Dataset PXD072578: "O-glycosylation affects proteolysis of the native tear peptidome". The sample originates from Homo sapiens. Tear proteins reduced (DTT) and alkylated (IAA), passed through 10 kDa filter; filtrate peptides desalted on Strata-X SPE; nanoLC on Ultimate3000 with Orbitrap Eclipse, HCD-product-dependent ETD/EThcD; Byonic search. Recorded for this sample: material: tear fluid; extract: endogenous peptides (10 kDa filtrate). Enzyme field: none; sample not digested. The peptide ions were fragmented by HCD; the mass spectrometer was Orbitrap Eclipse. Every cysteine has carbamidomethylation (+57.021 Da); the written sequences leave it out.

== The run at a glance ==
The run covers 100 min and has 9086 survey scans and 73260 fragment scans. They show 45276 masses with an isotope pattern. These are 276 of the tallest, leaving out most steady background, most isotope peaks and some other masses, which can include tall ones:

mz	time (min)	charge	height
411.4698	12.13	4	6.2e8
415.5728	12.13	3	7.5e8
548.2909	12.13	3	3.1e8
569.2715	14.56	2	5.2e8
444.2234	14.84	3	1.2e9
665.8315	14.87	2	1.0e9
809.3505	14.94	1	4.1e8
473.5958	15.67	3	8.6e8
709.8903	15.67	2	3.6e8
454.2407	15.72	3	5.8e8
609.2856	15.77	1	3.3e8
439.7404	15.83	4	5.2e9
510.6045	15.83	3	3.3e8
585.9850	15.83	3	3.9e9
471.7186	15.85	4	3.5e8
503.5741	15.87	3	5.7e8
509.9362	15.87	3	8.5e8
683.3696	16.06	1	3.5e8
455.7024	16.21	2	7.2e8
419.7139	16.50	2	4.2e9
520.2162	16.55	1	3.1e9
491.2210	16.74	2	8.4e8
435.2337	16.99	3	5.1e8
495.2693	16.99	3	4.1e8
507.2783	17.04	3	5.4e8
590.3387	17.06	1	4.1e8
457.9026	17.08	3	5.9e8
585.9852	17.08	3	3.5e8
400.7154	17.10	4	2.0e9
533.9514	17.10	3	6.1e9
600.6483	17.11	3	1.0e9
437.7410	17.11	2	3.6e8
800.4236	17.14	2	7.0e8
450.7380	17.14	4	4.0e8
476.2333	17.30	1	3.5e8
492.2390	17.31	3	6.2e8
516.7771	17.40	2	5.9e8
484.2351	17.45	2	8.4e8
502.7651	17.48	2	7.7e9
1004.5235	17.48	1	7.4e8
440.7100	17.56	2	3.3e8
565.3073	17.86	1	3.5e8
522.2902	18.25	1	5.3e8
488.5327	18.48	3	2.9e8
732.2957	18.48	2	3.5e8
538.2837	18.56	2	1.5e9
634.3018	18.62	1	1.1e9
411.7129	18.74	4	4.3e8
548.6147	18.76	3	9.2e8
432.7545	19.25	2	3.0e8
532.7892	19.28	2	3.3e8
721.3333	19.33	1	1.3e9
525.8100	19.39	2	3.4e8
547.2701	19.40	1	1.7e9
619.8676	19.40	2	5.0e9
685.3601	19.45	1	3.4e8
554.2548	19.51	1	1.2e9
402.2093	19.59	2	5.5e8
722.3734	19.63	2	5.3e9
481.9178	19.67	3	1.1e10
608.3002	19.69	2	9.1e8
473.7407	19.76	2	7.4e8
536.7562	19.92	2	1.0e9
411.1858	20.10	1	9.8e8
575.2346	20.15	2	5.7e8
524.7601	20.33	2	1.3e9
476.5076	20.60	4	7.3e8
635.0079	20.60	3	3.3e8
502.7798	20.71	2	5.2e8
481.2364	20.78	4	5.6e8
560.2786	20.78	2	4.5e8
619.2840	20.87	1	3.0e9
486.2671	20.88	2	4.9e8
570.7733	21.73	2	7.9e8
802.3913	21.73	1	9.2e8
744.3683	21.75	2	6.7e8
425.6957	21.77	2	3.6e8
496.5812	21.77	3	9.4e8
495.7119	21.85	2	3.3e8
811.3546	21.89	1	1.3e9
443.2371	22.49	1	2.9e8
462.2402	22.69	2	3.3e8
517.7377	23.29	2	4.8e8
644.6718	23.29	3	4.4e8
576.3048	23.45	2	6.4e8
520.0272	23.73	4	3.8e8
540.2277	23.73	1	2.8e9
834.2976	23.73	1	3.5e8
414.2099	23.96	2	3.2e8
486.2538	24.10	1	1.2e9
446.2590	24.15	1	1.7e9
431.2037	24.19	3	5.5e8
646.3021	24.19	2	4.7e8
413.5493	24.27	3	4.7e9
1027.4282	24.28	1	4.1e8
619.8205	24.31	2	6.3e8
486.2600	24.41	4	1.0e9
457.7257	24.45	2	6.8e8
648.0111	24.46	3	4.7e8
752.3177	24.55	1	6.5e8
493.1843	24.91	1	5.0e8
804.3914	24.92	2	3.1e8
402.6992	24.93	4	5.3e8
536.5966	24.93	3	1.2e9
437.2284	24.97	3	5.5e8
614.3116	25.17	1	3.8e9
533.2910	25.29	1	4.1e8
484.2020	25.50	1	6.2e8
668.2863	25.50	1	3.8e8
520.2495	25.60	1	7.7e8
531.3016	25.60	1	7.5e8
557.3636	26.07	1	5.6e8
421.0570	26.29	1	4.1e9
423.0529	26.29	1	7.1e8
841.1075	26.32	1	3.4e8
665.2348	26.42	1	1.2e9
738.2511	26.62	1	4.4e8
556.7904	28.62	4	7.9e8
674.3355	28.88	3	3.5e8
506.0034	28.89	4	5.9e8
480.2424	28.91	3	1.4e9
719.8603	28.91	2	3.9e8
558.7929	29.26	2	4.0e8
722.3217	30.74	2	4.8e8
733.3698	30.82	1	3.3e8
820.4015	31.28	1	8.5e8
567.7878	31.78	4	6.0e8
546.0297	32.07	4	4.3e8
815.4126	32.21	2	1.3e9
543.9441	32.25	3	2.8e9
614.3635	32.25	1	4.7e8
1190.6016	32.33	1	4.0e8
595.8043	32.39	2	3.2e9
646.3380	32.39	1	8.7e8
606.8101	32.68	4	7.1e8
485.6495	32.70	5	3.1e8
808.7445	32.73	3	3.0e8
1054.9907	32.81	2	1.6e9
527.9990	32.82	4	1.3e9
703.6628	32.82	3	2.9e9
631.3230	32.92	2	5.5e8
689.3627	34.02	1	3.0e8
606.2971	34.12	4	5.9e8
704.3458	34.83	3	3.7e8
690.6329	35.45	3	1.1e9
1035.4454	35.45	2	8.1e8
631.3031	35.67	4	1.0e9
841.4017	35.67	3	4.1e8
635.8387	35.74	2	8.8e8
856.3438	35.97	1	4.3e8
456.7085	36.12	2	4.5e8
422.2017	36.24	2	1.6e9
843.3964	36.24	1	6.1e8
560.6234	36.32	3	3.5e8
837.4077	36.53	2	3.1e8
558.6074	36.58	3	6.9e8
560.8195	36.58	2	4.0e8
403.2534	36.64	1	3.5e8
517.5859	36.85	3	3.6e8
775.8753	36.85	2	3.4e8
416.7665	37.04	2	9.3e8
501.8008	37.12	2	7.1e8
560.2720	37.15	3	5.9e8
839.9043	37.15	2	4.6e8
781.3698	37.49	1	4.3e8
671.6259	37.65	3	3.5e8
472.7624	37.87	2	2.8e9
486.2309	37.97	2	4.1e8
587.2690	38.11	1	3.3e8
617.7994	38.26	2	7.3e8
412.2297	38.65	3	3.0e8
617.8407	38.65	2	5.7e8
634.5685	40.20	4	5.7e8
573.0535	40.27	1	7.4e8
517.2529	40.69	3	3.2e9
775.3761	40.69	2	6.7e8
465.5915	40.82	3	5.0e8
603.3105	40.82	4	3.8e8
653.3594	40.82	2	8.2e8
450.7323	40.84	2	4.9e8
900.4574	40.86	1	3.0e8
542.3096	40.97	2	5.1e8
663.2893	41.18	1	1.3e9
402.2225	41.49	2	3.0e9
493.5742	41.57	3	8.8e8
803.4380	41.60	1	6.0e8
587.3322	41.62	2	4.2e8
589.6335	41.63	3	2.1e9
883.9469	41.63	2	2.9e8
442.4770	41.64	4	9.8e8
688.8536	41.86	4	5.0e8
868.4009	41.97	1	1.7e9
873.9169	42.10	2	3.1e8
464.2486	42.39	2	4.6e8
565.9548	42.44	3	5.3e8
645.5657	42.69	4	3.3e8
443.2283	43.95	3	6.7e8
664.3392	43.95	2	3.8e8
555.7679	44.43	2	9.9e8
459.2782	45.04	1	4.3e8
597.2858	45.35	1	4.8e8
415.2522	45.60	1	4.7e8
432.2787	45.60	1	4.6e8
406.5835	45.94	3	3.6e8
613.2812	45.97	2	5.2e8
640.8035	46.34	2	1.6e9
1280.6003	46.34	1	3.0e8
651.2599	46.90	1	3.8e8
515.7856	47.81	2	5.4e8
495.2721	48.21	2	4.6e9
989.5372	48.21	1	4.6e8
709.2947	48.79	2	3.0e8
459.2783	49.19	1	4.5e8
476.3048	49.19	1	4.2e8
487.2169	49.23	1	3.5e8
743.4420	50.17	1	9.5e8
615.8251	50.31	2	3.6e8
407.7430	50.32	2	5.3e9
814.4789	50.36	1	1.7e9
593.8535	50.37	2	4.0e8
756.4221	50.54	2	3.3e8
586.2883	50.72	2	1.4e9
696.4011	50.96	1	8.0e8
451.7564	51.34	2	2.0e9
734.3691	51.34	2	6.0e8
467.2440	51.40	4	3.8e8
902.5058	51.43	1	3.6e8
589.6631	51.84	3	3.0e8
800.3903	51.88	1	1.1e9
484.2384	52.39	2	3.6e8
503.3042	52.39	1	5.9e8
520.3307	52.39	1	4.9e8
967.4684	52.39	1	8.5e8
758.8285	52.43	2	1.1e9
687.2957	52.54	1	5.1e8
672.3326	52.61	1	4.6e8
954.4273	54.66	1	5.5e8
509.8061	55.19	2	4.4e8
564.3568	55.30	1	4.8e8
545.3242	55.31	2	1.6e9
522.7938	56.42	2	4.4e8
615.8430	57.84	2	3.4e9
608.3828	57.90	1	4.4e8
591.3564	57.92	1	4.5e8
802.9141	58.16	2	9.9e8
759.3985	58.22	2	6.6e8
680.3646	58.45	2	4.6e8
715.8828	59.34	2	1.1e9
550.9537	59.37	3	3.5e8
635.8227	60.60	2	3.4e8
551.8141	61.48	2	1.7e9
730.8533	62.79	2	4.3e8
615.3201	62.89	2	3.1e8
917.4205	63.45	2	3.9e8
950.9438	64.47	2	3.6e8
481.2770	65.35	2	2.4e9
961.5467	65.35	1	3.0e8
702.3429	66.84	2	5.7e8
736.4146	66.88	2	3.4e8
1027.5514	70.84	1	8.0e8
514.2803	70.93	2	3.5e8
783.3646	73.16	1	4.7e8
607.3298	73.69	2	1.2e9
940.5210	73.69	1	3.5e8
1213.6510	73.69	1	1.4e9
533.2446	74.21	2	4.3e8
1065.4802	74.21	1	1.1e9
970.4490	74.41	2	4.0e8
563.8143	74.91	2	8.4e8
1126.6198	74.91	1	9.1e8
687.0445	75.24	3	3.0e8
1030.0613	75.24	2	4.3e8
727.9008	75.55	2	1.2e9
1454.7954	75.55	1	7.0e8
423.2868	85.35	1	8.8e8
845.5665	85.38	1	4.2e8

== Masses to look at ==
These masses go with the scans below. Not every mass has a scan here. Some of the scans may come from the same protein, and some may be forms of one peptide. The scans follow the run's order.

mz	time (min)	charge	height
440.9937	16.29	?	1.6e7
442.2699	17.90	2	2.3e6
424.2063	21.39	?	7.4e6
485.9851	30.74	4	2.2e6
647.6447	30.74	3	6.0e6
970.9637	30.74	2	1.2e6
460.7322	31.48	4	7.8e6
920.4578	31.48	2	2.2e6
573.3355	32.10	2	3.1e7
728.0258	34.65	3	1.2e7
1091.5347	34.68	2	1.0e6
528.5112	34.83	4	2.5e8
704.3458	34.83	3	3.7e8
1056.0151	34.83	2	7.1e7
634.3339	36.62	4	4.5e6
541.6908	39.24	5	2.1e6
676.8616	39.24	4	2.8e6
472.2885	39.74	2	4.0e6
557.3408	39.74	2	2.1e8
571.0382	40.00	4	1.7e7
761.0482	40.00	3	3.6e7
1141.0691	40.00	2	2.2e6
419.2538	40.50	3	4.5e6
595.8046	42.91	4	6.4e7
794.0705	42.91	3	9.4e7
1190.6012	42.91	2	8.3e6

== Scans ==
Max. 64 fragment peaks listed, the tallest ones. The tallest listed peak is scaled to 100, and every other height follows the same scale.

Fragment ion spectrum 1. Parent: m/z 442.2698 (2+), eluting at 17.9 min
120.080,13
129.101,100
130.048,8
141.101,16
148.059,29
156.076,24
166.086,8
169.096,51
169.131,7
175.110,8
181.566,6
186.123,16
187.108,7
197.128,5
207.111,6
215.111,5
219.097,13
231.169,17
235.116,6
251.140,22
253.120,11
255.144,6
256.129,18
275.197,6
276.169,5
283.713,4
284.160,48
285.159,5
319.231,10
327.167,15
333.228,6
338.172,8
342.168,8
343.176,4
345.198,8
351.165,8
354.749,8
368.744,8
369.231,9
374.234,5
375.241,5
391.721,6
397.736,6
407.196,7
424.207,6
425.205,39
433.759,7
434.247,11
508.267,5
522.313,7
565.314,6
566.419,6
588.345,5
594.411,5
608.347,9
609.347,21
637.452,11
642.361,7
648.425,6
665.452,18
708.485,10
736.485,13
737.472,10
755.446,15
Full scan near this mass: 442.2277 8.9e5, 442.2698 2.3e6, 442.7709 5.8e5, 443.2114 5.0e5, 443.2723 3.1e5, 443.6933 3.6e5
Possible sequences:
1. KLRPVAAE (98%)
Fragment ions:
130.048 → y1-H2O
148.059 → y1
219.097 → y2
333.228 → b6^2+
368.744 → b7^2+
433.759 → precursor-NH3^2+
566.419 → a5
594.411 → b5
637.452 → a6
642.361 → y6
648.425 → b6-NH3
665.452 → b6
708.485 → a7
736.485 → b7
755.446 → y7

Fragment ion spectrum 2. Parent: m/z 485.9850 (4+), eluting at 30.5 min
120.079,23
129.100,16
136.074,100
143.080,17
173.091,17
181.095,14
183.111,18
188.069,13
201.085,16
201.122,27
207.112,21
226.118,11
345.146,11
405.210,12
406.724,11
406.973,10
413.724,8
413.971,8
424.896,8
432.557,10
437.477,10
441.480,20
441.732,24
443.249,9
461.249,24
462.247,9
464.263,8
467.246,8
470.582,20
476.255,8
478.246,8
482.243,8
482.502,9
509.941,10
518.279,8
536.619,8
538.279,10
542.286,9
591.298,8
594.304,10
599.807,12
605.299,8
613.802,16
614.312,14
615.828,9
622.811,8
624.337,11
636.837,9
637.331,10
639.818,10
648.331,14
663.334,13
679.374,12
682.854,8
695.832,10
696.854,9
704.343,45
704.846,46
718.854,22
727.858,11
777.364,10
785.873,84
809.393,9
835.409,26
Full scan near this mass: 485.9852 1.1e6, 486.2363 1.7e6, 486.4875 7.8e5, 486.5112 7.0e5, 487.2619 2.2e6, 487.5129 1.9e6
Possible sequences:
1. AAEVYGTERQPRTHYY (90%)
Fragment ions:
136.074 → imm Y
143.080 → b2
345.146 → y2
695.832 → y11-NH3^2+
704.343 → y11^2+
704.846 → y11^2+ 13C
777.364 → y12-NH3^2+
785.873 → y12^2+
835.409 → y13^2+

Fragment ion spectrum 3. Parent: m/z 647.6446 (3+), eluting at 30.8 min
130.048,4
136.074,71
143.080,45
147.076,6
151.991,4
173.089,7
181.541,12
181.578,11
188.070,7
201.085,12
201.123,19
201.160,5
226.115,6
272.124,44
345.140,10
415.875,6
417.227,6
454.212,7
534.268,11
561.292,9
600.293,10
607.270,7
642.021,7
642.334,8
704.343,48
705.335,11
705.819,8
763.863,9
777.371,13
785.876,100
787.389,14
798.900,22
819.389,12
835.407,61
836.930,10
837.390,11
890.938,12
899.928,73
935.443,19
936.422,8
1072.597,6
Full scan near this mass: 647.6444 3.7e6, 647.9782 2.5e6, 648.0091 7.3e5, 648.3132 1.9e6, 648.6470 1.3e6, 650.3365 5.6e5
The same neutral mass as scan 2, in a different charge state and at about the same time. Shared peaks include that scan's b2, y2, y11^2+, y12^2+ and y13^2+.
Possible sequences:
1. AAEVYGTERQPRTHYY (90%)
Fragment ions:
136.074 → imm Y
143.080 → b2
201.085 → internal-AE
272.124 → b3
345.140 → y2
704.343 → y11^2+
777.371 → y12-NH3^2+
785.876 → y12^2+
798.900 → b14^2+
819.389 → y6-NH3
835.407 → y13^2+
890.938 → y14-H2O^2+
899.928 → y14^2+
935.443 → y15^2+

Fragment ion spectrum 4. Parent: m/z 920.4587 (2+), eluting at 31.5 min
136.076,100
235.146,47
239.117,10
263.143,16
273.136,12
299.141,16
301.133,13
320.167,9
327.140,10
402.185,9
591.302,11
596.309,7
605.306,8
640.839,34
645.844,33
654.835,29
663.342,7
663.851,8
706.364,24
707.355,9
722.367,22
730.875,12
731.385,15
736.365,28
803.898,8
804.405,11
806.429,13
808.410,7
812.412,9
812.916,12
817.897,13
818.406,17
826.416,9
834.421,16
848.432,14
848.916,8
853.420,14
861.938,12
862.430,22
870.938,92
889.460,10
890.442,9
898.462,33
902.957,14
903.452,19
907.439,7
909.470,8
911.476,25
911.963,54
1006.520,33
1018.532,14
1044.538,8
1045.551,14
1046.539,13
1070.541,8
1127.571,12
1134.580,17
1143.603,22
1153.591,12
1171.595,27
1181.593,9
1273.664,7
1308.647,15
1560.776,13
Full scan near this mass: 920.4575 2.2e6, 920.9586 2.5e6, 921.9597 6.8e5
Possible sequences:
1. VYGTERQPRTHYYAV (99%)
Fragment ions:
136.076 → imm Y
235.146 → a2
239.117 → internal-TH
263.143 → b2
273.136 → internal-HY-CO
299.141 → internal-YY-CO
301.133 → internal-HY
320.167 → b3
327.140 → internal-YY
402.185 → internal-THY
645.844 → y10^2+
654.835 → b11-NH3^2+
663.342 → b11^2+
706.364 → b6
736.365 → b12-NH3^2+
806.429 → a7
817.897 → b13-NH3^2+
818.406 → internal-PRTHYY
826.416 → b13^2+
834.421 → b7
853.420 → b14-NH3^2+
861.938 → b14^2+
862.430 → y14-NH3^2+
870.938 → y14^2+
909.470 → y7
911.476 → precursor-H2O^2+
911.963 → precursor-NH3^2+
1006.520 → y8
1070.541 → b9-NH3
1134.580 → y9
1171.595 → b10-NH3
1273.664 → y10-NH3
1308.647 → b11-NH3
1560.776 → y13-NH3

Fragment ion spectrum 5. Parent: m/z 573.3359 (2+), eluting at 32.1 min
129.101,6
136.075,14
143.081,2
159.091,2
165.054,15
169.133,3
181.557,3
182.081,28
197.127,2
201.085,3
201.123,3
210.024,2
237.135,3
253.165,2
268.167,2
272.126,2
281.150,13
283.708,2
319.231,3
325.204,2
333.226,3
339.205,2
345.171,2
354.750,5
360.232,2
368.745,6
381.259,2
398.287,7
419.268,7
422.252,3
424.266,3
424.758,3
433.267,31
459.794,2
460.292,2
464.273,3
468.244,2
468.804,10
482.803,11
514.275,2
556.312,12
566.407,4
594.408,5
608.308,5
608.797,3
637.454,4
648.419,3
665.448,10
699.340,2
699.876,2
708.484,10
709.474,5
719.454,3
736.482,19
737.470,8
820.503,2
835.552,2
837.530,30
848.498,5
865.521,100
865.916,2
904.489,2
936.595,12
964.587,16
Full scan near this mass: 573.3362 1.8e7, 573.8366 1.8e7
Compared with scan 1, the neutral mass is about 262.13 Da heavier. The peaks in common include scan 1's b5, b6, b6^2+, b7 and b7^2+. Shifted by that mass: scan 1's y6 to 904.489 (y8 here).
Possible sequences:
1. KLRPVAAEVY (99%)
Fragment ions:
136.075 → imm Y
143.081 → internal-AA
169.133 → internal-PV-CO
182.081 → y1
197.127 → internal-PV
201.085 → internal-AE
268.167 → internal-PVA
272.126 → internal-AAE
281.150 → y2
333.226 → b6^2+
339.205 → internal-PVAA
360.232 → b7-NH3^2+
368.745 → b7^2+
381.259 → b3-NH3
398.287 → b3
424.266 → internal-RPVA
433.267 → b8^2+
468.244 → internal-PVAAE
482.803 → b9^2+
594.408 → b5
637.454 → a6
648.419 → b6-NH3
665.448 → b6
708.484 → a7
719.454 → b7-NH3
736.482 → b7
837.530 → a8
848.498 → b8-NH3
865.521 → b8
904.489 → y8
936.595 → a9
964.587 → b9

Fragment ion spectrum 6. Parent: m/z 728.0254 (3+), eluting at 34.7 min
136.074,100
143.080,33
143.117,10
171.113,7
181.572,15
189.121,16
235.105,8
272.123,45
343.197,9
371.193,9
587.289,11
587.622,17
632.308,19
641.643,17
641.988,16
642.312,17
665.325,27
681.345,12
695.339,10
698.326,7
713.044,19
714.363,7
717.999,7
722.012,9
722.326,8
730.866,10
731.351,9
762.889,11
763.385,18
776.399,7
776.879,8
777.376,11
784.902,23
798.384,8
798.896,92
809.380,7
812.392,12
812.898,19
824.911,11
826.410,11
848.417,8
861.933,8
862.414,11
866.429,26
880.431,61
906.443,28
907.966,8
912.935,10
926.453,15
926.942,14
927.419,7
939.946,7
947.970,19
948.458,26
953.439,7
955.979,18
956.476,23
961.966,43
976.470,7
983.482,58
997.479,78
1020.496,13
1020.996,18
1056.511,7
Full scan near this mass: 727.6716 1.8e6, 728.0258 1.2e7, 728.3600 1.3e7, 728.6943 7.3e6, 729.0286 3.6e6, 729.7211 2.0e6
Relative to scan 3, the neutral mass is about 241.14 Da heavier. Recurring here: scan 3's b2, b3 and b14^2+. Moved by the same mass, divided by the ion's charge: scan 3's y11^2+ to 824.911 (y14^2+ here), y12^2+ to 906.443 (y15^2+ here), y13^2+ to 955.979 (y16^2+ here), y14^2+ to 1020.496 (y17^2+ here).
Possible sequences:
1. AAEVYGTERQPRTHYYAVA (99%)
Fragment ions:
136.074 → imm Y
143.080 → b2
171.113 → y2-H2O
189.121 → y2
235.105 → internal-YA
272.123 → b3
343.197 → a4
371.193 → b4
722.012 → precursor-H2O^3+
798.896 → b14^2+
824.911 → y14^2+
880.431 → b15^2+
906.443 → y15^2+
953.439 → b16-NH3^2+
955.979 → y16^2+
956.476 → y16^2+ 13C
961.966 → b16^2+
997.479 → b17^2+
1020.496 → y17^2+
1020.996 → y17^2+ 13C

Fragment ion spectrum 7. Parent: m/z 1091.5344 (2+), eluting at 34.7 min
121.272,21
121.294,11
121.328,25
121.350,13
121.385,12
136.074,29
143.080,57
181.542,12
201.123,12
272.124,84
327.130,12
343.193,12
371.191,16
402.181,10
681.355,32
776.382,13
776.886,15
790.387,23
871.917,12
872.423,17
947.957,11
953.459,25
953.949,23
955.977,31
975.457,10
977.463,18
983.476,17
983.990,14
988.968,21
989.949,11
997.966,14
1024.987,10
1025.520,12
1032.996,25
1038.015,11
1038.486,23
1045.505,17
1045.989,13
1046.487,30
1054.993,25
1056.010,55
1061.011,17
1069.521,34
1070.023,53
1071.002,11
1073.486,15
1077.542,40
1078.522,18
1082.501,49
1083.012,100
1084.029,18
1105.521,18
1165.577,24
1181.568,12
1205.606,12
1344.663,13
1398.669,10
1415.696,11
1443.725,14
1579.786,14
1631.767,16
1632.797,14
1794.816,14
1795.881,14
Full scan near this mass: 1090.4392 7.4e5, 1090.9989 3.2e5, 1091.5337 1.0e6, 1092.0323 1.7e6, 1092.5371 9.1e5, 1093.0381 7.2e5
Same neutral mass as scan 6, at another charge and at about the same time. Recurring here: that scan's b2, b3, b4 and y16^2+.
Possible sequences:
1. AAEVYGTERQPRTHYYAVA (90%)
Fragment ions:
136.074 → imm Y
143.080 → b2
272.124 → b3
327.130 → internal-YY
343.193 → a4
371.191 → b4
681.355 → y11^2+
790.387 → b14-NH3^2+
871.917 → b15-NH3^2+
872.423 → b15-NH3^2+ 13C
955.977 → y16^2+
977.463 → b9
988.968 → b17-NH3^2+
1038.015 → b18-H2O^2+
1038.486 → b18-NH3^2+
1056.010 → y18^2+
1077.542 → y9
1083.012 → precursor-NH3^2+
1105.521 → b10
1205.606 → y10
1344.663 → y11-NH3
1631.767 → y14-NH3

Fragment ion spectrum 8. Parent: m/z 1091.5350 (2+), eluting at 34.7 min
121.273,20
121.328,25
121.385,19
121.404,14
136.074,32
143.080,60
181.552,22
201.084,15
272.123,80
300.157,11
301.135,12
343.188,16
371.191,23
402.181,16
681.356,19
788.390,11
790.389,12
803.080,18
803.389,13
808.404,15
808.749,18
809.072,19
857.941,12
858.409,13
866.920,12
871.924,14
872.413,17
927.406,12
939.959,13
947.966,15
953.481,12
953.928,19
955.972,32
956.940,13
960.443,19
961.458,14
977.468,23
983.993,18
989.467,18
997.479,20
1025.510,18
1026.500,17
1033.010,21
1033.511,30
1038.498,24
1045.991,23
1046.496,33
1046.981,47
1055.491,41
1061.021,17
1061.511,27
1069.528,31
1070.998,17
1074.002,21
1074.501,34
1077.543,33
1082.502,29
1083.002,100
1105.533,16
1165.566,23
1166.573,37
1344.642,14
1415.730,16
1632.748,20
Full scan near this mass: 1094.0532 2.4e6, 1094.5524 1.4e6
The same neutral mass as scan 6, in a different charge state and at about the same time. The peaks in common include that scan's b2, b3, b4, b17^2+ and y16^2+.
Possible sequences:
1. AAEVYGTERQPRTHYYAVA (90%)
Fragment ions:
136.074 → imm Y
143.080 → b2
272.123 → b3
371.191 → b4
681.356 → y11^2+
790.389 → b14-NH3^2+
871.924 → b15-NH3^2+
955.972 → y16^2+
960.443 → b9-NH3
977.468 → b9
997.479 → b17^2+
1038.498 → b18-NH3^2+
1077.543 → y9
1105.533 → b10

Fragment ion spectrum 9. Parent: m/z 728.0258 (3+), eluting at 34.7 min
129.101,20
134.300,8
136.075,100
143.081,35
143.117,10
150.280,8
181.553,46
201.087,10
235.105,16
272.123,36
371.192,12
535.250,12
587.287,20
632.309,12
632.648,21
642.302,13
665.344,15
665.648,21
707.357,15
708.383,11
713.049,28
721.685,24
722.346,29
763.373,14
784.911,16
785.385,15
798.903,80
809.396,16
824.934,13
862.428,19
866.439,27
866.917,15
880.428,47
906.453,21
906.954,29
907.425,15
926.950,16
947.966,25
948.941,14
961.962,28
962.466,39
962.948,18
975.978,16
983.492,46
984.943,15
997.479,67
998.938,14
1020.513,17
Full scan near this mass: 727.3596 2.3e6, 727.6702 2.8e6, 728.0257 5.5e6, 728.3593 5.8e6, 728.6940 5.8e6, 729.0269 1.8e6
The same neutral mass as scan 8, at another charge and at about the same time. Shared peaks include scan 8's b2, b3, b4 and b17^2+.
Possible sequences:
1. AAEVYGTERQPRTHYYAVA (90%)
Fragment ions:
136.075 → imm Y
143.081 → b2
201.087 → internal-AE
272.123 → b3
371.192 → b4
722.346 → precursor-NH3^3+
798.903 → b14^2+
880.428 → b15^2+
906.453 → y15^2+
906.954 → y15^2+ 13C
961.962 → b16^2+
962.466 → y8-H2O
997.479 → b17^2+
1020.513 → y17^2+

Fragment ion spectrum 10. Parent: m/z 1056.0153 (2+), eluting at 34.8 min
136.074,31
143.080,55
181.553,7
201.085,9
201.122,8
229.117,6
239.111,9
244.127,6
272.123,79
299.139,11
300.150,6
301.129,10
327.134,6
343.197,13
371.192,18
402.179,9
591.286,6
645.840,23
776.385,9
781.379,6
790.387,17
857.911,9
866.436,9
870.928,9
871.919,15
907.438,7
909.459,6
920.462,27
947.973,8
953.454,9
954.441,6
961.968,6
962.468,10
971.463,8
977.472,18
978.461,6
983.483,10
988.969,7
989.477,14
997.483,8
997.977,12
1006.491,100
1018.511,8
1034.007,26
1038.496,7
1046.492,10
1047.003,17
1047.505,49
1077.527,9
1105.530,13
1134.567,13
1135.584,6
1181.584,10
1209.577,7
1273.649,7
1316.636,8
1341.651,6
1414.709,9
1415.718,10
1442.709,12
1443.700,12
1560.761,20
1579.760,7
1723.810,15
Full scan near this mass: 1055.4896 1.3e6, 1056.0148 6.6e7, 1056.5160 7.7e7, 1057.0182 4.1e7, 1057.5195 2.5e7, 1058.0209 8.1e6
Relative to scan 7, the neutral mass is about 71.04 Da lighter. The peaks in common include that scan's b2, b3, b4, b9 and b10. Shifted by that mass, divided by the ion's charge: scan 7's y10 to 1134.567 (y9 here), y11^2+ to 645.840 (y10^2+ here), y16^2+ to 920.462 (y15^2+ here).
Possible sequences:
1. AAEVYGTERQPRTHYYAV (99%)
Fragment ions:
136.074 → imm Y
143.080 → b2
201.122 → internal-EV-CO
229.117 → internal-EV
244.127 → a3
272.123 → b3
299.139 → internal-YY-CO
301.129 → internal-HY
327.134 → internal-YY
343.197 → a4
371.192 → b4
402.179 → internal-THY
591.286 → b6
645.840 → y10^2+
790.387 → b14-NH3^2+
870.928 → y14^2+
871.919 → b15-NH3^2+
909.459 → y7
920.462 → y15^2+
953.454 → b16-NH3^2+
961.968 → b16^2+
962.468 → b16^2+ 13C
977.472 → b9
988.969 → b17-NH3^2+
989.477 → y8-NH3
997.483 → b17^2+
997.977 → b17^2+ 13C
1047.003 → precursor-H2O^2+
1047.505 → precursor-NH3^2+
1077.527 → a10
1105.530 → b10
1134.567 → y9
1273.649 → y10-NH3
1341.651 → b12-NH3
1442.709 → b13-NH3
1560.761 → y13-NH3
1579.760 → b14-NH3
1723.810 → y14-NH3

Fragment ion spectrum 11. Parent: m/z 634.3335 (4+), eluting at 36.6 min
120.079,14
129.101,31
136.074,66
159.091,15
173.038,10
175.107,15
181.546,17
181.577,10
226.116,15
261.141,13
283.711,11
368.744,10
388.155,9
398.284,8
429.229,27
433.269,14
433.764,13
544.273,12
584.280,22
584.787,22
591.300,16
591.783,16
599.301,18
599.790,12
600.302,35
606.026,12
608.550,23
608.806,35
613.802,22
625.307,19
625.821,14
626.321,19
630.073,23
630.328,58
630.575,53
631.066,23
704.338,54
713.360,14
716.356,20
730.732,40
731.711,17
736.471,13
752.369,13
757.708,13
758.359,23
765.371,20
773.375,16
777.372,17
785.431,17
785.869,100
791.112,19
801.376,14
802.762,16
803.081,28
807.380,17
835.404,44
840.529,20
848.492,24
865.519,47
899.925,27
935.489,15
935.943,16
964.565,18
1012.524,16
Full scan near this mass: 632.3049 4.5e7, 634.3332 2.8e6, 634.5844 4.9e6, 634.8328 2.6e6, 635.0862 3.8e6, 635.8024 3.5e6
Against scan 3, this peptide measures about 593.39 Da heavier. Recurring here: that scan's y11^2+, y12^2+, y13^2+ and y14^2+. Moved by the same mass: that scan's b2 to 736.471 (b7 here), b3 to 865.519 (b8 here).
Possible sequences:
1. KLRPVAAEVYGTERQPRTHYY (90%)
Fragment ions:
136.074 → imm Y
368.744 → b7^2+
398.284 → b3
433.269 → b8^2+
625.307 → y9^2+
630.073 → precursor-NH3^4+
630.328 → precursor-NH3^4+ 13C
630.575 → precursor-NH3^4+ 13C2
704.338 → y11^2+
730.732 → b19^3+
736.471 → b7
785.869 → y12^2+
835.404 → y13^2+
848.492 → b8-NH3
865.519 → b8
899.925 → y14^2+

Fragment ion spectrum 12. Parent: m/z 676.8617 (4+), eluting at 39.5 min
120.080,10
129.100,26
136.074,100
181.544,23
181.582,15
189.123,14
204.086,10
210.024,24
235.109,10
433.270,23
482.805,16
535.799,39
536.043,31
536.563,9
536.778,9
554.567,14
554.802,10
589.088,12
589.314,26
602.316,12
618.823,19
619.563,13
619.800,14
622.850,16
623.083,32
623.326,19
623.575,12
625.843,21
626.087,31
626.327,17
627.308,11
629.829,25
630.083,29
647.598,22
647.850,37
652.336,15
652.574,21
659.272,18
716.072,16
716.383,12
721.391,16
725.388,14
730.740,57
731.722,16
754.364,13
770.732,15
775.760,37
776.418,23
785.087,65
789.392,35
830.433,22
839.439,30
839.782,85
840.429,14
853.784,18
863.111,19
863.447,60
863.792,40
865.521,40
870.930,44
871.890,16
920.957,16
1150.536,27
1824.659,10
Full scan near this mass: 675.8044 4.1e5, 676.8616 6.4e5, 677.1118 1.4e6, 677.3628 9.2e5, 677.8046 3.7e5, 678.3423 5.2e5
Against scan 11, this peptide measures about 170.11 Da heavier. Shared peaks include scan 11's b8, b8^2+ and b19^3+. Moved by the same mass, divided by the ion's charge: scan 11's y11^2+ to 789.392 (y13^2+ here), y12^2+ to 870.930 (y14^2+ here).
Possible sequences:
1. KLRPVAAEVYGTERQPRTHYYAV (90%)
Fragment ions:
136.074 → imm Y
189.123 → y2
433.270 → b8^2+
482.805 → b9^2+
730.740 → b19^3+
785.087 → b20^3+
789.392 → y13^2+
839.439 → b21^3+
863.111 → b22^3+
865.521 → b8
870.930 → y14^2+

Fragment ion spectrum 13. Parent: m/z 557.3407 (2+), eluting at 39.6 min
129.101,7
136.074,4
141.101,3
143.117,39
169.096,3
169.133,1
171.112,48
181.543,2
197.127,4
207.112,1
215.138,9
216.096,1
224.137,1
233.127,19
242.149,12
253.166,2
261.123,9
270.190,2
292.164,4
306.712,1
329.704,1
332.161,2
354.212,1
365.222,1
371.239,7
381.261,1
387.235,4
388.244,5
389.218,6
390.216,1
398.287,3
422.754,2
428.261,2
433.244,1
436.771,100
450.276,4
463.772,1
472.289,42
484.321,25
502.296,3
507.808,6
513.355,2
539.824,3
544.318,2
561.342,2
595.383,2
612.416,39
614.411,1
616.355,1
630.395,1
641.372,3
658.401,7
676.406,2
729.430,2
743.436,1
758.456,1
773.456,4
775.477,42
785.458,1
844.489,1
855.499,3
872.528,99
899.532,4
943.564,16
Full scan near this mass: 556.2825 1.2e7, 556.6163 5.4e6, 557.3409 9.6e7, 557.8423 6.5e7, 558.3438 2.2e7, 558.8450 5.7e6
Possible sequences:
1. GLAPYKLRPV (99%)
Fragment ions:
136.074 → imm Y
141.101 → internal-AP-CO
143.117 → a2
169.096 → internal-AP
171.112 → b2
197.127 → y2-H2O
215.138 → y2
224.137 → b3-H2O
233.127 → internal-PY-CO
242.149 → b3
261.123 → internal-PY
270.190 → internal-LR
292.164 → internal-YK
306.712 → y5^2+
332.161 → internal-APY
354.212 → y3-NH3
371.239 → y3
388.244 → y6^2+
389.218 → internal-PYK
398.287 → internal-KLR
428.261 → y7-NH3^2+
436.771 → y7^2+
450.276 → b8^2+
463.772 → y8-NH3^2+
472.289 → y8^2+
484.321 → y4
595.383 → y5-NH3
612.416 → y5
658.401 → internal-PYKLR
743.436 → b7
758.456 → y6-NH3
775.477 → y6
855.499 → y7-NH3
872.528 → y7
899.532 → b8
943.564 → y8

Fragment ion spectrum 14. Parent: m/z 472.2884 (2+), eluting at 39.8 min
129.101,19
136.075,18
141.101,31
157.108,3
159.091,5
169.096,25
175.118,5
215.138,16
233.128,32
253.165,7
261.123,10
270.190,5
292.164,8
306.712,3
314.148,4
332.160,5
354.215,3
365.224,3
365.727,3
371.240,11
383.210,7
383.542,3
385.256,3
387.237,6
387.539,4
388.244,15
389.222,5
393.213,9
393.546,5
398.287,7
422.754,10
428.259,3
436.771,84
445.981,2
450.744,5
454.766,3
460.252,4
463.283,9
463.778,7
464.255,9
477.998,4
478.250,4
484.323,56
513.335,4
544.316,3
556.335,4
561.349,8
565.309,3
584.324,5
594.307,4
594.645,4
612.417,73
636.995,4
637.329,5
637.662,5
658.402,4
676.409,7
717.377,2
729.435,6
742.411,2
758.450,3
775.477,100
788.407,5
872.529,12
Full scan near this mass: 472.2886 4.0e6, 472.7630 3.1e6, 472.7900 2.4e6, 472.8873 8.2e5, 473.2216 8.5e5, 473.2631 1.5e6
Against scan 13, this peptide measures about 170.10 Da lighter. Recurring here: scan 13's y3, y4, y5, y5^2+, y6, y6^2+, y7 and y7^2+. Moved by the same mass, divided by the ion's charge: scan 13's b8 to 729.435 (b6 here), b8^2+ to 365.224 (b6^2+ here).
Possible sequences:
1. APYKLRPV (99%)
Fragment ions:
136.075 → imm Y
141.101 → a2
169.096 → b2
215.138 → y2
233.128 → internal-PY-CO
261.123 → internal-PY
270.190 → internal-LR
292.164 → internal-YK
306.712 → y5^2+
314.148 → b3-H2O
332.160 → b3
354.215 → y3-NH3
365.224 → b6^2+
371.240 → y3
388.244 → y6^2+
398.287 → internal-KLR
428.259 → y7-NH3^2+
436.771 → y7^2+
460.252 → b4
463.283 → precursor-H2O^2+
463.778 → precursor-NH3^2+
484.323 → y4
561.349 → internal-YKLR
612.417 → y5
658.402 → internal-PYKLR
729.435 → b6
758.450 → y6-NH3
775.477 → y6
872.529 → y7

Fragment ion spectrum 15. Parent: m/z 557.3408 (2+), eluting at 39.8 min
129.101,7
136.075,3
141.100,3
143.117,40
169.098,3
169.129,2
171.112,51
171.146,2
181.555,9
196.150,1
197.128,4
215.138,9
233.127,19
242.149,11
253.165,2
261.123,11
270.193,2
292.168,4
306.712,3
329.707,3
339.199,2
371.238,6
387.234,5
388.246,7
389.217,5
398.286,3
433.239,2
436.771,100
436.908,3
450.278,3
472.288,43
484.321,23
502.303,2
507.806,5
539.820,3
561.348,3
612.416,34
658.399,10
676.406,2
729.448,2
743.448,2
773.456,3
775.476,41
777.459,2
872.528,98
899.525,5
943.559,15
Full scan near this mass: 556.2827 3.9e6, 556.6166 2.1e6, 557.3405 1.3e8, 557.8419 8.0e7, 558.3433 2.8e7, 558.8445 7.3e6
The same precursor as scan 13 and at about the same time. Recurring here: scan 13's y5, y5^2+, y6, y6^2+, y7, y7^2+, y8 and y8^2+.
Possible sequences:
1. GLAPYKLRPV (99%)
Fragment ions:
136.075 → imm Y
141.100 → internal-AP-CO
143.117 → a2
169.098 → internal-AP
171.112 → b2
197.128 → y2-H2O
215.138 → y2
233.127 → internal-PY-CO
242.149 → b3
261.123 → internal-PY
270.193 → internal-LR
306.712 → y5^2+
339.199 → b4
371.238 → y3
388.246 → y6^2+
389.217 → internal-PYK
398.286 → internal-KLR
436.771 → y7^2+
450.278 → b8^2+
472.288 → y8^2+
484.321 → y4
502.303 → internal-PYKL
561.348 → internal-YKLR
612.416 → y5
658.399 → internal-PYKLR
743.448 → b7
775.476 → y6
872.528 → y7
943.559 → y8

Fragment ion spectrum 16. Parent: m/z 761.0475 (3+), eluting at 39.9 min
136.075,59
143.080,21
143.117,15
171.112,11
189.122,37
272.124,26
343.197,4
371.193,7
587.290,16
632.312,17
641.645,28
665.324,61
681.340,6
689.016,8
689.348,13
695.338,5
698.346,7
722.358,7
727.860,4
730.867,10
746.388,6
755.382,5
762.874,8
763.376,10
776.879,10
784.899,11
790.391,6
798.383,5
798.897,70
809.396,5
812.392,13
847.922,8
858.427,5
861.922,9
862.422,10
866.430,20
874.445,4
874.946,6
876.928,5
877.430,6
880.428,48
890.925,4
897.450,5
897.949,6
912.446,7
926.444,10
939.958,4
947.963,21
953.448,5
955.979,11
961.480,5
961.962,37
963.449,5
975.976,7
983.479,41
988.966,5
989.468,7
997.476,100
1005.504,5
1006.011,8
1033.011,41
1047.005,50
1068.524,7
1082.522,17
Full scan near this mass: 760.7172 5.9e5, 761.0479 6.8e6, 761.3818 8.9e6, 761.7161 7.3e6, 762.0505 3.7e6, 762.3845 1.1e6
Against scan 9, the neutral mass is about 99.07 Da heavier. Recurring here: scan 9's b2, b3, b4, b14^2+, b15^2+, b16^2+ and b17^2+. Moved by the same mass, divided by the ion's charge: scan 9's y15^2+ to 955.979 (y16^2+ here).
Possible sequences:
1. AAEVYGTERQPRTHYYAVAV (99%)
Fragment ions:
136.075 → imm Y
143.080 → b2
171.112 → y2-H2O
189.122 → y2
272.124 → b3
343.197 → a4
371.193 → b4
755.382 → precursor-NH3^3+
790.391 → b14-NH3^2+
798.897 → b14^2+
874.445 → y15^2+
874.946 → y15^2+ 13C
880.428 → b15^2+
953.448 → b16-NH3^2+
955.979 → y16^2+
961.962 → b16^2+
988.966 → b17-NH3^2+
989.468 → b17-NH3^2+ 13C
997.476 → b17^2+
1005.504 → y17^2+
1006.011 → y17^2+ 13C
1047.005 → b18^2+
1082.522 → b19^2+

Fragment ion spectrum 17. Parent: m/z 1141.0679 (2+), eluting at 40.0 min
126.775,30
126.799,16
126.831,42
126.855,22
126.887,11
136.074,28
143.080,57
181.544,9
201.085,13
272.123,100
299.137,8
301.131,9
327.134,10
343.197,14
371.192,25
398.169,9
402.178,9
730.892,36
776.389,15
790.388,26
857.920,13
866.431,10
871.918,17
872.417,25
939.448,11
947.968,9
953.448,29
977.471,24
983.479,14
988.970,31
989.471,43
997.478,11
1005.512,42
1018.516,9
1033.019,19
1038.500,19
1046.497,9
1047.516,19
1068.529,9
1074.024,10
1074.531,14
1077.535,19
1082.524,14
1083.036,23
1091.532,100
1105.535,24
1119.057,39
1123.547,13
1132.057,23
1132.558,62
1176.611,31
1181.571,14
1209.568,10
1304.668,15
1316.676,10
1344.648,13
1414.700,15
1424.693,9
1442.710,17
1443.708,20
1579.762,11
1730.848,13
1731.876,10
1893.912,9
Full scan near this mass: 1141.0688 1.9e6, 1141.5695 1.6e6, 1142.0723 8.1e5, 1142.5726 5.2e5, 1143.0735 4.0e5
Same neutral mass as scan 16, at another charge and at about the same time. Shared peaks include scan 16's b2, b3, b4, b17^2+, b19^2+ and y17^2+.
Possible sequences:
1. AAEVYGTERQPRTHYYAVAV (90%)
Fragment ions:
136.074 → imm Y
143.080 → b2
201.085 → internal-AE
272.123 → b3
299.137 → internal-YY-CO
301.131 → internal-HY
327.134 → internal-YY
343.197 → a4
371.192 → b4
398.169 → internal-YYA
402.178 → internal-THY
730.892 → y12^2+
790.388 → b14-NH3^2+
871.918 → b15-NH3^2+
872.417 → b15-NH3^2+ 13C
953.448 → b16-NH3^2+
977.471 → b9
988.970 → b17-NH3^2+
989.471 → b17-NH3^2+ 13C
997.478 → b17^2+
1005.512 → y17^2+
1038.500 → b18-NH3^2+
1074.024 → b19-NH3^2+
1074.531 → b19-NH3^2+ 13C
1077.535 → a10
1082.524 → b19^2+
1105.535 → b10
1132.057 → precursor-H2O^2+
1132.558 → precursor-NH3^2+
1176.611 → y10
1304.668 → y11
1442.710 → b13-NH3
1443.708 → b13-NH3 13C
1579.762 → b14-NH3
1730.848 → y15-NH3
1893.912 → y16-NH3

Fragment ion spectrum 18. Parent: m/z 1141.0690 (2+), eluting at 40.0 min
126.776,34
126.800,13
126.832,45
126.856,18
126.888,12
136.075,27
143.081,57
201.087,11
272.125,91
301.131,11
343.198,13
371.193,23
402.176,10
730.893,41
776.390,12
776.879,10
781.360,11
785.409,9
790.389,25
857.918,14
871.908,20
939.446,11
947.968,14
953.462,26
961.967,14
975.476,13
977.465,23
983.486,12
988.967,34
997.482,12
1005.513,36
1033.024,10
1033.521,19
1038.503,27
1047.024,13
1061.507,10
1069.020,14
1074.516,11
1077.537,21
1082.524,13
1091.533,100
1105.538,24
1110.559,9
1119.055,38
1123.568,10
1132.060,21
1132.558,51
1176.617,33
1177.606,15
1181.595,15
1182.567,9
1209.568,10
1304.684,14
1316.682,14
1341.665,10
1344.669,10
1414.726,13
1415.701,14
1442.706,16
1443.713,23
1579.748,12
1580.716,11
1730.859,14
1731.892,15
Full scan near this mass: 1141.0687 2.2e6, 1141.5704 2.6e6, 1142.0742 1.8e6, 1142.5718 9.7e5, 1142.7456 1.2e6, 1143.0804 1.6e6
Same precursor as scan 17 and at about the same time. Shared peaks include scan 17's b9, b10, b17^2+, b19^2+, y10, y11, y12^2+ and y17^2+.
Possible sequences:
1. AAEVYGTERQPRTHYYAVAV (99%)
Fragment ions:
136.075 → imm Y
143.081 → b2
201.087 → internal-AE
272.125 → b3
301.131 → internal-HY
343.198 → a4
371.193 → b4
402.176 → internal-THY
730.893 → y12^2+
790.389 → b14-NH3^2+
871.908 → b15-NH3^2+
953.462 → b16-NH3^2+
961.967 → b16^2+
977.465 → b9
988.967 → b17-NH3^2+
997.482 → b17^2+
1005.513 → y17^2+
1038.503 → b18-NH3^2+
1047.024 → b18^2+
1061.507 → y18-NH3^2+
1077.537 → a10
1082.524 → b19^2+
1105.538 → b10
1132.060 → precursor-H2O^2+
1132.558 → precursor-NH3^2+
1176.617 → y10
1304.684 → y11
1341.665 → b12-NH3
1442.706 → b13-NH3
1443.713 → b13-NH3 13C
1579.748 → b14-NH3
1730.859 → y15-NH3

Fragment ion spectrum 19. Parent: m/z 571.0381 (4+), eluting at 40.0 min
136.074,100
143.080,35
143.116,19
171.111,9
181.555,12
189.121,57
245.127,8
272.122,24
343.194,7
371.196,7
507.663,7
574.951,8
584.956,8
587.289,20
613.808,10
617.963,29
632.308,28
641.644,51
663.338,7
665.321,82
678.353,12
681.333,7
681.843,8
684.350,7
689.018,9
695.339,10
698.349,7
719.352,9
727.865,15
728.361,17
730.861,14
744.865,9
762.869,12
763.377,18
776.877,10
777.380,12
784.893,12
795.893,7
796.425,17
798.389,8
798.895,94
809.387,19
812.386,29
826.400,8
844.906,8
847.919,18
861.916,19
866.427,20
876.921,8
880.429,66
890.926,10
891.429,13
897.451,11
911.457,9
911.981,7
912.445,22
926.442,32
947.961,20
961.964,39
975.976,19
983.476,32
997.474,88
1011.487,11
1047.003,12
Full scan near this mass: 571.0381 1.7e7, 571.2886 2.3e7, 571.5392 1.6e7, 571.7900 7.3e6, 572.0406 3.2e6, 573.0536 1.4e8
The same neutral mass as scan 18, in a different charge state and at about the same time. Shared peaks include that scan's b2, b3, b4, b16^2+, b17^2+ and b18^2+.
Possible sequences:
1. AAEVYGTERQPRTHYYAVAV (90%)
Fragment ions:
136.074 → imm Y
143.080 → b2
171.111 → y2-H2O
189.121 → y2
272.122 → b3
371.196 → b4
587.289 → b15^3+
641.644 → b16^3+
665.321 → b17^3+
698.349 → b18^3+
798.895 → b14^2+
880.429 → b15^2+
961.964 → b16^2+
997.474 → b17^2+
1047.003 → b18^2+

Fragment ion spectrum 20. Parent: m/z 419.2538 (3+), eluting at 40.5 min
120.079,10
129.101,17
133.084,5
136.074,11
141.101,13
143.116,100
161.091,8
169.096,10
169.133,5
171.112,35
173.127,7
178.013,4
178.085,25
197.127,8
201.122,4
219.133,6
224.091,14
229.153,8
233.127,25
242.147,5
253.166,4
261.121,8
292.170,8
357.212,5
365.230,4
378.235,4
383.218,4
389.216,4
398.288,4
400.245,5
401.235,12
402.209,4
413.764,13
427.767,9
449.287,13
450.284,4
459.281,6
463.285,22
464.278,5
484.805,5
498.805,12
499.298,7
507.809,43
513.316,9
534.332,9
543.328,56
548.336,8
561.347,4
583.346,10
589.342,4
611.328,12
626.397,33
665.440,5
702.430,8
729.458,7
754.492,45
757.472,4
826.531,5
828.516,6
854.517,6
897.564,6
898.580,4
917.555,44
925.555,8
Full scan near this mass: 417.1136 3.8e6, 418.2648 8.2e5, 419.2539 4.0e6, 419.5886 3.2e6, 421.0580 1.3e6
Against scan 15, the neutral mass is about 142.07 Da heavier. Shared peaks include that scan's b2, b3 and b8^2+. Shifted by that mass: scan 15's y2 to 357.212 (y4 here), y3 to 513.316 (y5 here), y4 to 626.397 (y6 here), y5 to 754.492 (y7 here), y6 to 917.555 (y8 here).
Possible sequences:
1. GLAPYKLRPVAA (99%)
Fragment ions:
136.074 → imm Y
141.101 → internal-AP-CO
143.116 → a2
161.091 → y2
169.096 → internal-AP
169.133 → internal-PV-CO
171.112 → b2
197.127 → internal-PV
233.127 → internal-PY-CO
242.147 → b3
261.121 → internal-PY
357.212 → y4
389.216 → internal-PYK
398.288 → internal-KLR
400.245 → y11^3+
450.284 → b8^2+
459.281 → y8^2+
498.805 → b9^2+
499.298 → y9-NH3^2+
507.809 → y9^2+
513.316 → y5
543.328 → y10^2+
548.336 → b10^2+
561.347 → internal-YKLR
626.397 → y6
754.492 → y7
917.555 → y8

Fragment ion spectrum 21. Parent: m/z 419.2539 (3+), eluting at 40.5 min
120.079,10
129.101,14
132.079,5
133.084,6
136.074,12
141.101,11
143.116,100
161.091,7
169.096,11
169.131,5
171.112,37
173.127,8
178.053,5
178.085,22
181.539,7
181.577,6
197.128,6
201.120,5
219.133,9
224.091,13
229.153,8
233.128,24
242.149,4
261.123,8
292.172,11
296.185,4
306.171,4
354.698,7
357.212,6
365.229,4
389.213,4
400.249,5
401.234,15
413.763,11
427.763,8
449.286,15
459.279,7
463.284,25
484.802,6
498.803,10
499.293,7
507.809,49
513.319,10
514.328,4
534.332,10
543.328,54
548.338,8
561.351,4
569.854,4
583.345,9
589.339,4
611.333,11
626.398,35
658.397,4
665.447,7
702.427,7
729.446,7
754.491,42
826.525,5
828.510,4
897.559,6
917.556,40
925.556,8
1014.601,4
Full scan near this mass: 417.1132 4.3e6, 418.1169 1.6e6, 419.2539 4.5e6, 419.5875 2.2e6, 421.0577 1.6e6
Same precursor as scan 20 and at about the same time. The peaks in common include that scan's y5, y6, y7, y8, y8^2+, y9^2+, y10^2+ and y11^3+.
Possible sequences:
1. GLAPYKLRPVAA (99%)
Fragment ions:
136.074 → imm Y
141.101 → internal-AP-CO
143.116 → a2
161.091 → y2
169.096 → internal-AP
171.112 → b2
197.128 → internal-PV
233.128 → internal-PY-CO
242.149 → b3
261.123 → internal-PY
357.212 → y4
400.249 → y11^3+
459.279 → y8^2+
498.803 → b9^2+
499.293 → y9-NH3^2+
507.809 → y9^2+
513.319 → y5
543.328 → y10^2+
548.338 → b10^2+
561.351 → internal-YKLR
626.398 → y6
754.491 → y7
917.556 → y8
1014.601 → y9

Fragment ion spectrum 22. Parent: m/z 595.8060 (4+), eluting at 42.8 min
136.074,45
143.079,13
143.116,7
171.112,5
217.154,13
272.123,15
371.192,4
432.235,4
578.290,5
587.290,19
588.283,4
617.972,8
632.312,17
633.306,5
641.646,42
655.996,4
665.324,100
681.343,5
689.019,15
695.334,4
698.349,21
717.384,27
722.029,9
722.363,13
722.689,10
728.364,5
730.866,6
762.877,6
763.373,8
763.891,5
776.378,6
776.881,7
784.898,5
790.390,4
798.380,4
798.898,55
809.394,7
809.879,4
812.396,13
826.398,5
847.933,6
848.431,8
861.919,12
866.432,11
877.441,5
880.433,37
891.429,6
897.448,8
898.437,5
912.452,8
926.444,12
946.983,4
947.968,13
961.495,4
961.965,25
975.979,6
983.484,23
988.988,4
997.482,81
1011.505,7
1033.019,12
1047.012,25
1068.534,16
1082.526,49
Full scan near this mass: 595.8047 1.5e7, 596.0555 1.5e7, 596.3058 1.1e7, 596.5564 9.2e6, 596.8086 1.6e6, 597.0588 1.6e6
Relative to scan 18, the neutral mass is about 99.07 Da heavier. Shared peaks include scan 18's b2, b3, b4, b16^2+, b17^2+, b18^2+ and b19^2+.
Possible sequences:
1. AAEVYGTERQPRTHYYAVAVV (90%)
Fragment ions:
136.074 → imm Y
143.079 → b2
171.112 → internal-AV
217.154 → y2
272.123 → b3
371.192 → b4
587.290 → b15^3+
641.646 → b16^3+
665.324 → b17^3+
698.349 → b18^3+
722.029 → b19^3+
722.363 → b19^3+ 13C
790.390 → b14-NH3^2+
798.898 → b14^2+
880.433 → b15^2+
961.965 → b16^2+
997.482 → b17^2+
1047.012 → b18^2+
1082.526 → b19^2+

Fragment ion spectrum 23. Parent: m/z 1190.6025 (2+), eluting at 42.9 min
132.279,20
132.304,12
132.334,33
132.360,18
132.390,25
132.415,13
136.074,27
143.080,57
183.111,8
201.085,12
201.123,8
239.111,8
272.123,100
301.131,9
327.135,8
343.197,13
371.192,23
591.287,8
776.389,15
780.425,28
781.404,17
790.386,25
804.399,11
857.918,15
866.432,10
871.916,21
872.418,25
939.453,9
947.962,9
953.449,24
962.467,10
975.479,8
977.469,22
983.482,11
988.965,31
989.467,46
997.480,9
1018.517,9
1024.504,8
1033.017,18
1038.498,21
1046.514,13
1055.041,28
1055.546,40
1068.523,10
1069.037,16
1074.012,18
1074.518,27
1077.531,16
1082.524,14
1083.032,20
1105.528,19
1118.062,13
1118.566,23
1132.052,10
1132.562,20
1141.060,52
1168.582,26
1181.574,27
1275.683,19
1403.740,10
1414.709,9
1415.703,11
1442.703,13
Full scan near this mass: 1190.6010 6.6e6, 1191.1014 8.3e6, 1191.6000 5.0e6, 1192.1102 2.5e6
The same neutral mass as scan 22, in a different charge state and at about the same time. The peaks in common include scan 22's b2, b3, b4, b17^2+ and b19^2+.
Possible sequences:
1. AAEVYGTERQPRTHYYAVAVV (99%)
Fragment ions:
136.074 → imm Y
143.080 → b2
201.085 → internal-AE
239.111 → internal-TH
272.123 → b3
301.131 → internal-HY
327.135 → internal-YY
343.197 → a4
371.192 → b4
780.425 → y13^2+
790.386 → b14-NH3^2+
871.916 → b15-NH3^2+
872.418 → b15-NH3^2+ 13C
953.449 → b16-NH3^2+
977.469 → b9
988.965 → b17-NH3^2+
989.467 → b17-NH3^2+ 13C
997.480 → b17^2+
1038.498 → b18-NH3^2+
1055.041 → y18^2+
1055.546 → y18^2+ 13C
1074.012 → b19-NH3^2+
1074.518 → b19-NH3^2+ 13C
1077.531 → a10
1082.524 → b19^2+
1083.032 → b19^2+ 13C
1105.528 → b10
1132.052 → b20^2+
1132.562 → b20^2+ 13C
1275.683 → y11
1403.740 → y12
1442.703 → b13-NH3

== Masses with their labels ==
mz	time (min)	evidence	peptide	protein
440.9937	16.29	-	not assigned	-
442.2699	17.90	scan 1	KLRPVAAE	LTF
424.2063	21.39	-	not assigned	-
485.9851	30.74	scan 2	AAEVYGTERQPRTHYY	LTF
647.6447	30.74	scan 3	AAEVYGTERQPRTHYY	LTF
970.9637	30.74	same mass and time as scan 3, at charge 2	AAEVYGTERQPRTHYY	LTF
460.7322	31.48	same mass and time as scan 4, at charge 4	VYGTERQPRTHYYAV	LTF
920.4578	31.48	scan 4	VYGTERQPRTHYYAV	LTF
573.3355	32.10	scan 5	KLRPVAAEVY	LTF
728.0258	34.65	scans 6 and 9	AAEVYGTERQPRTHYYAVA	LTF
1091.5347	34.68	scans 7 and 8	AAEVYGTERQPRTHYYAVA	LTF
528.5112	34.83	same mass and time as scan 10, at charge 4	AAEVYGTERQPRTHYYAV	LTF
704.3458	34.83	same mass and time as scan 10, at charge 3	AAEVYGTERQPRTHYYAV	LTF
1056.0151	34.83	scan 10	AAEVYGTERQPRTHYYAV	LTF
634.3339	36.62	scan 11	KLRPVAAEVYGTERQPRTHYY	LTF
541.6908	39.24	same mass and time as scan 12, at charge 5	KLRPVAAEVYGTERQPRTHYYAV	LTF
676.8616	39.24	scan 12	KLRPVAAEVYGTERQPRTHYYAV	LTF
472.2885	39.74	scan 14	APYKLRPV	LTF
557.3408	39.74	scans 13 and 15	GLAPYKLRPV	LTF
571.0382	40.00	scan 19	AAEVYGTERQPRTHYYAVAV	LTF
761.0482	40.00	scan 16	AAEVYGTERQPRTHYYAVAV	LTF
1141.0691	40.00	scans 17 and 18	AAEVYGTERQPRTHYYAVAV	LTF
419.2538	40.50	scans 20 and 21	GLAPYKLRPVAA	LTF
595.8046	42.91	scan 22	AAEVYGTERQPRTHYYAVAVV	LTF
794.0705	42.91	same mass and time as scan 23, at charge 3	AAEVYGTERQPRTHYYAVAVV	LTF
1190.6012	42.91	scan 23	AAEVYGTERQPRTHYYAVAVV	LTF

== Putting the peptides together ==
- Scans 1, 2, 3, 4, 5, 6, 7, 8, 9, 10, 11, 12, 13, 14, 15, 16, 17, 18, 19, 20, 21, 22 and 23: 13 peptides of Lactotransferrin (LTF, P02788). These scans cover residues 87-117 of its 710 residues.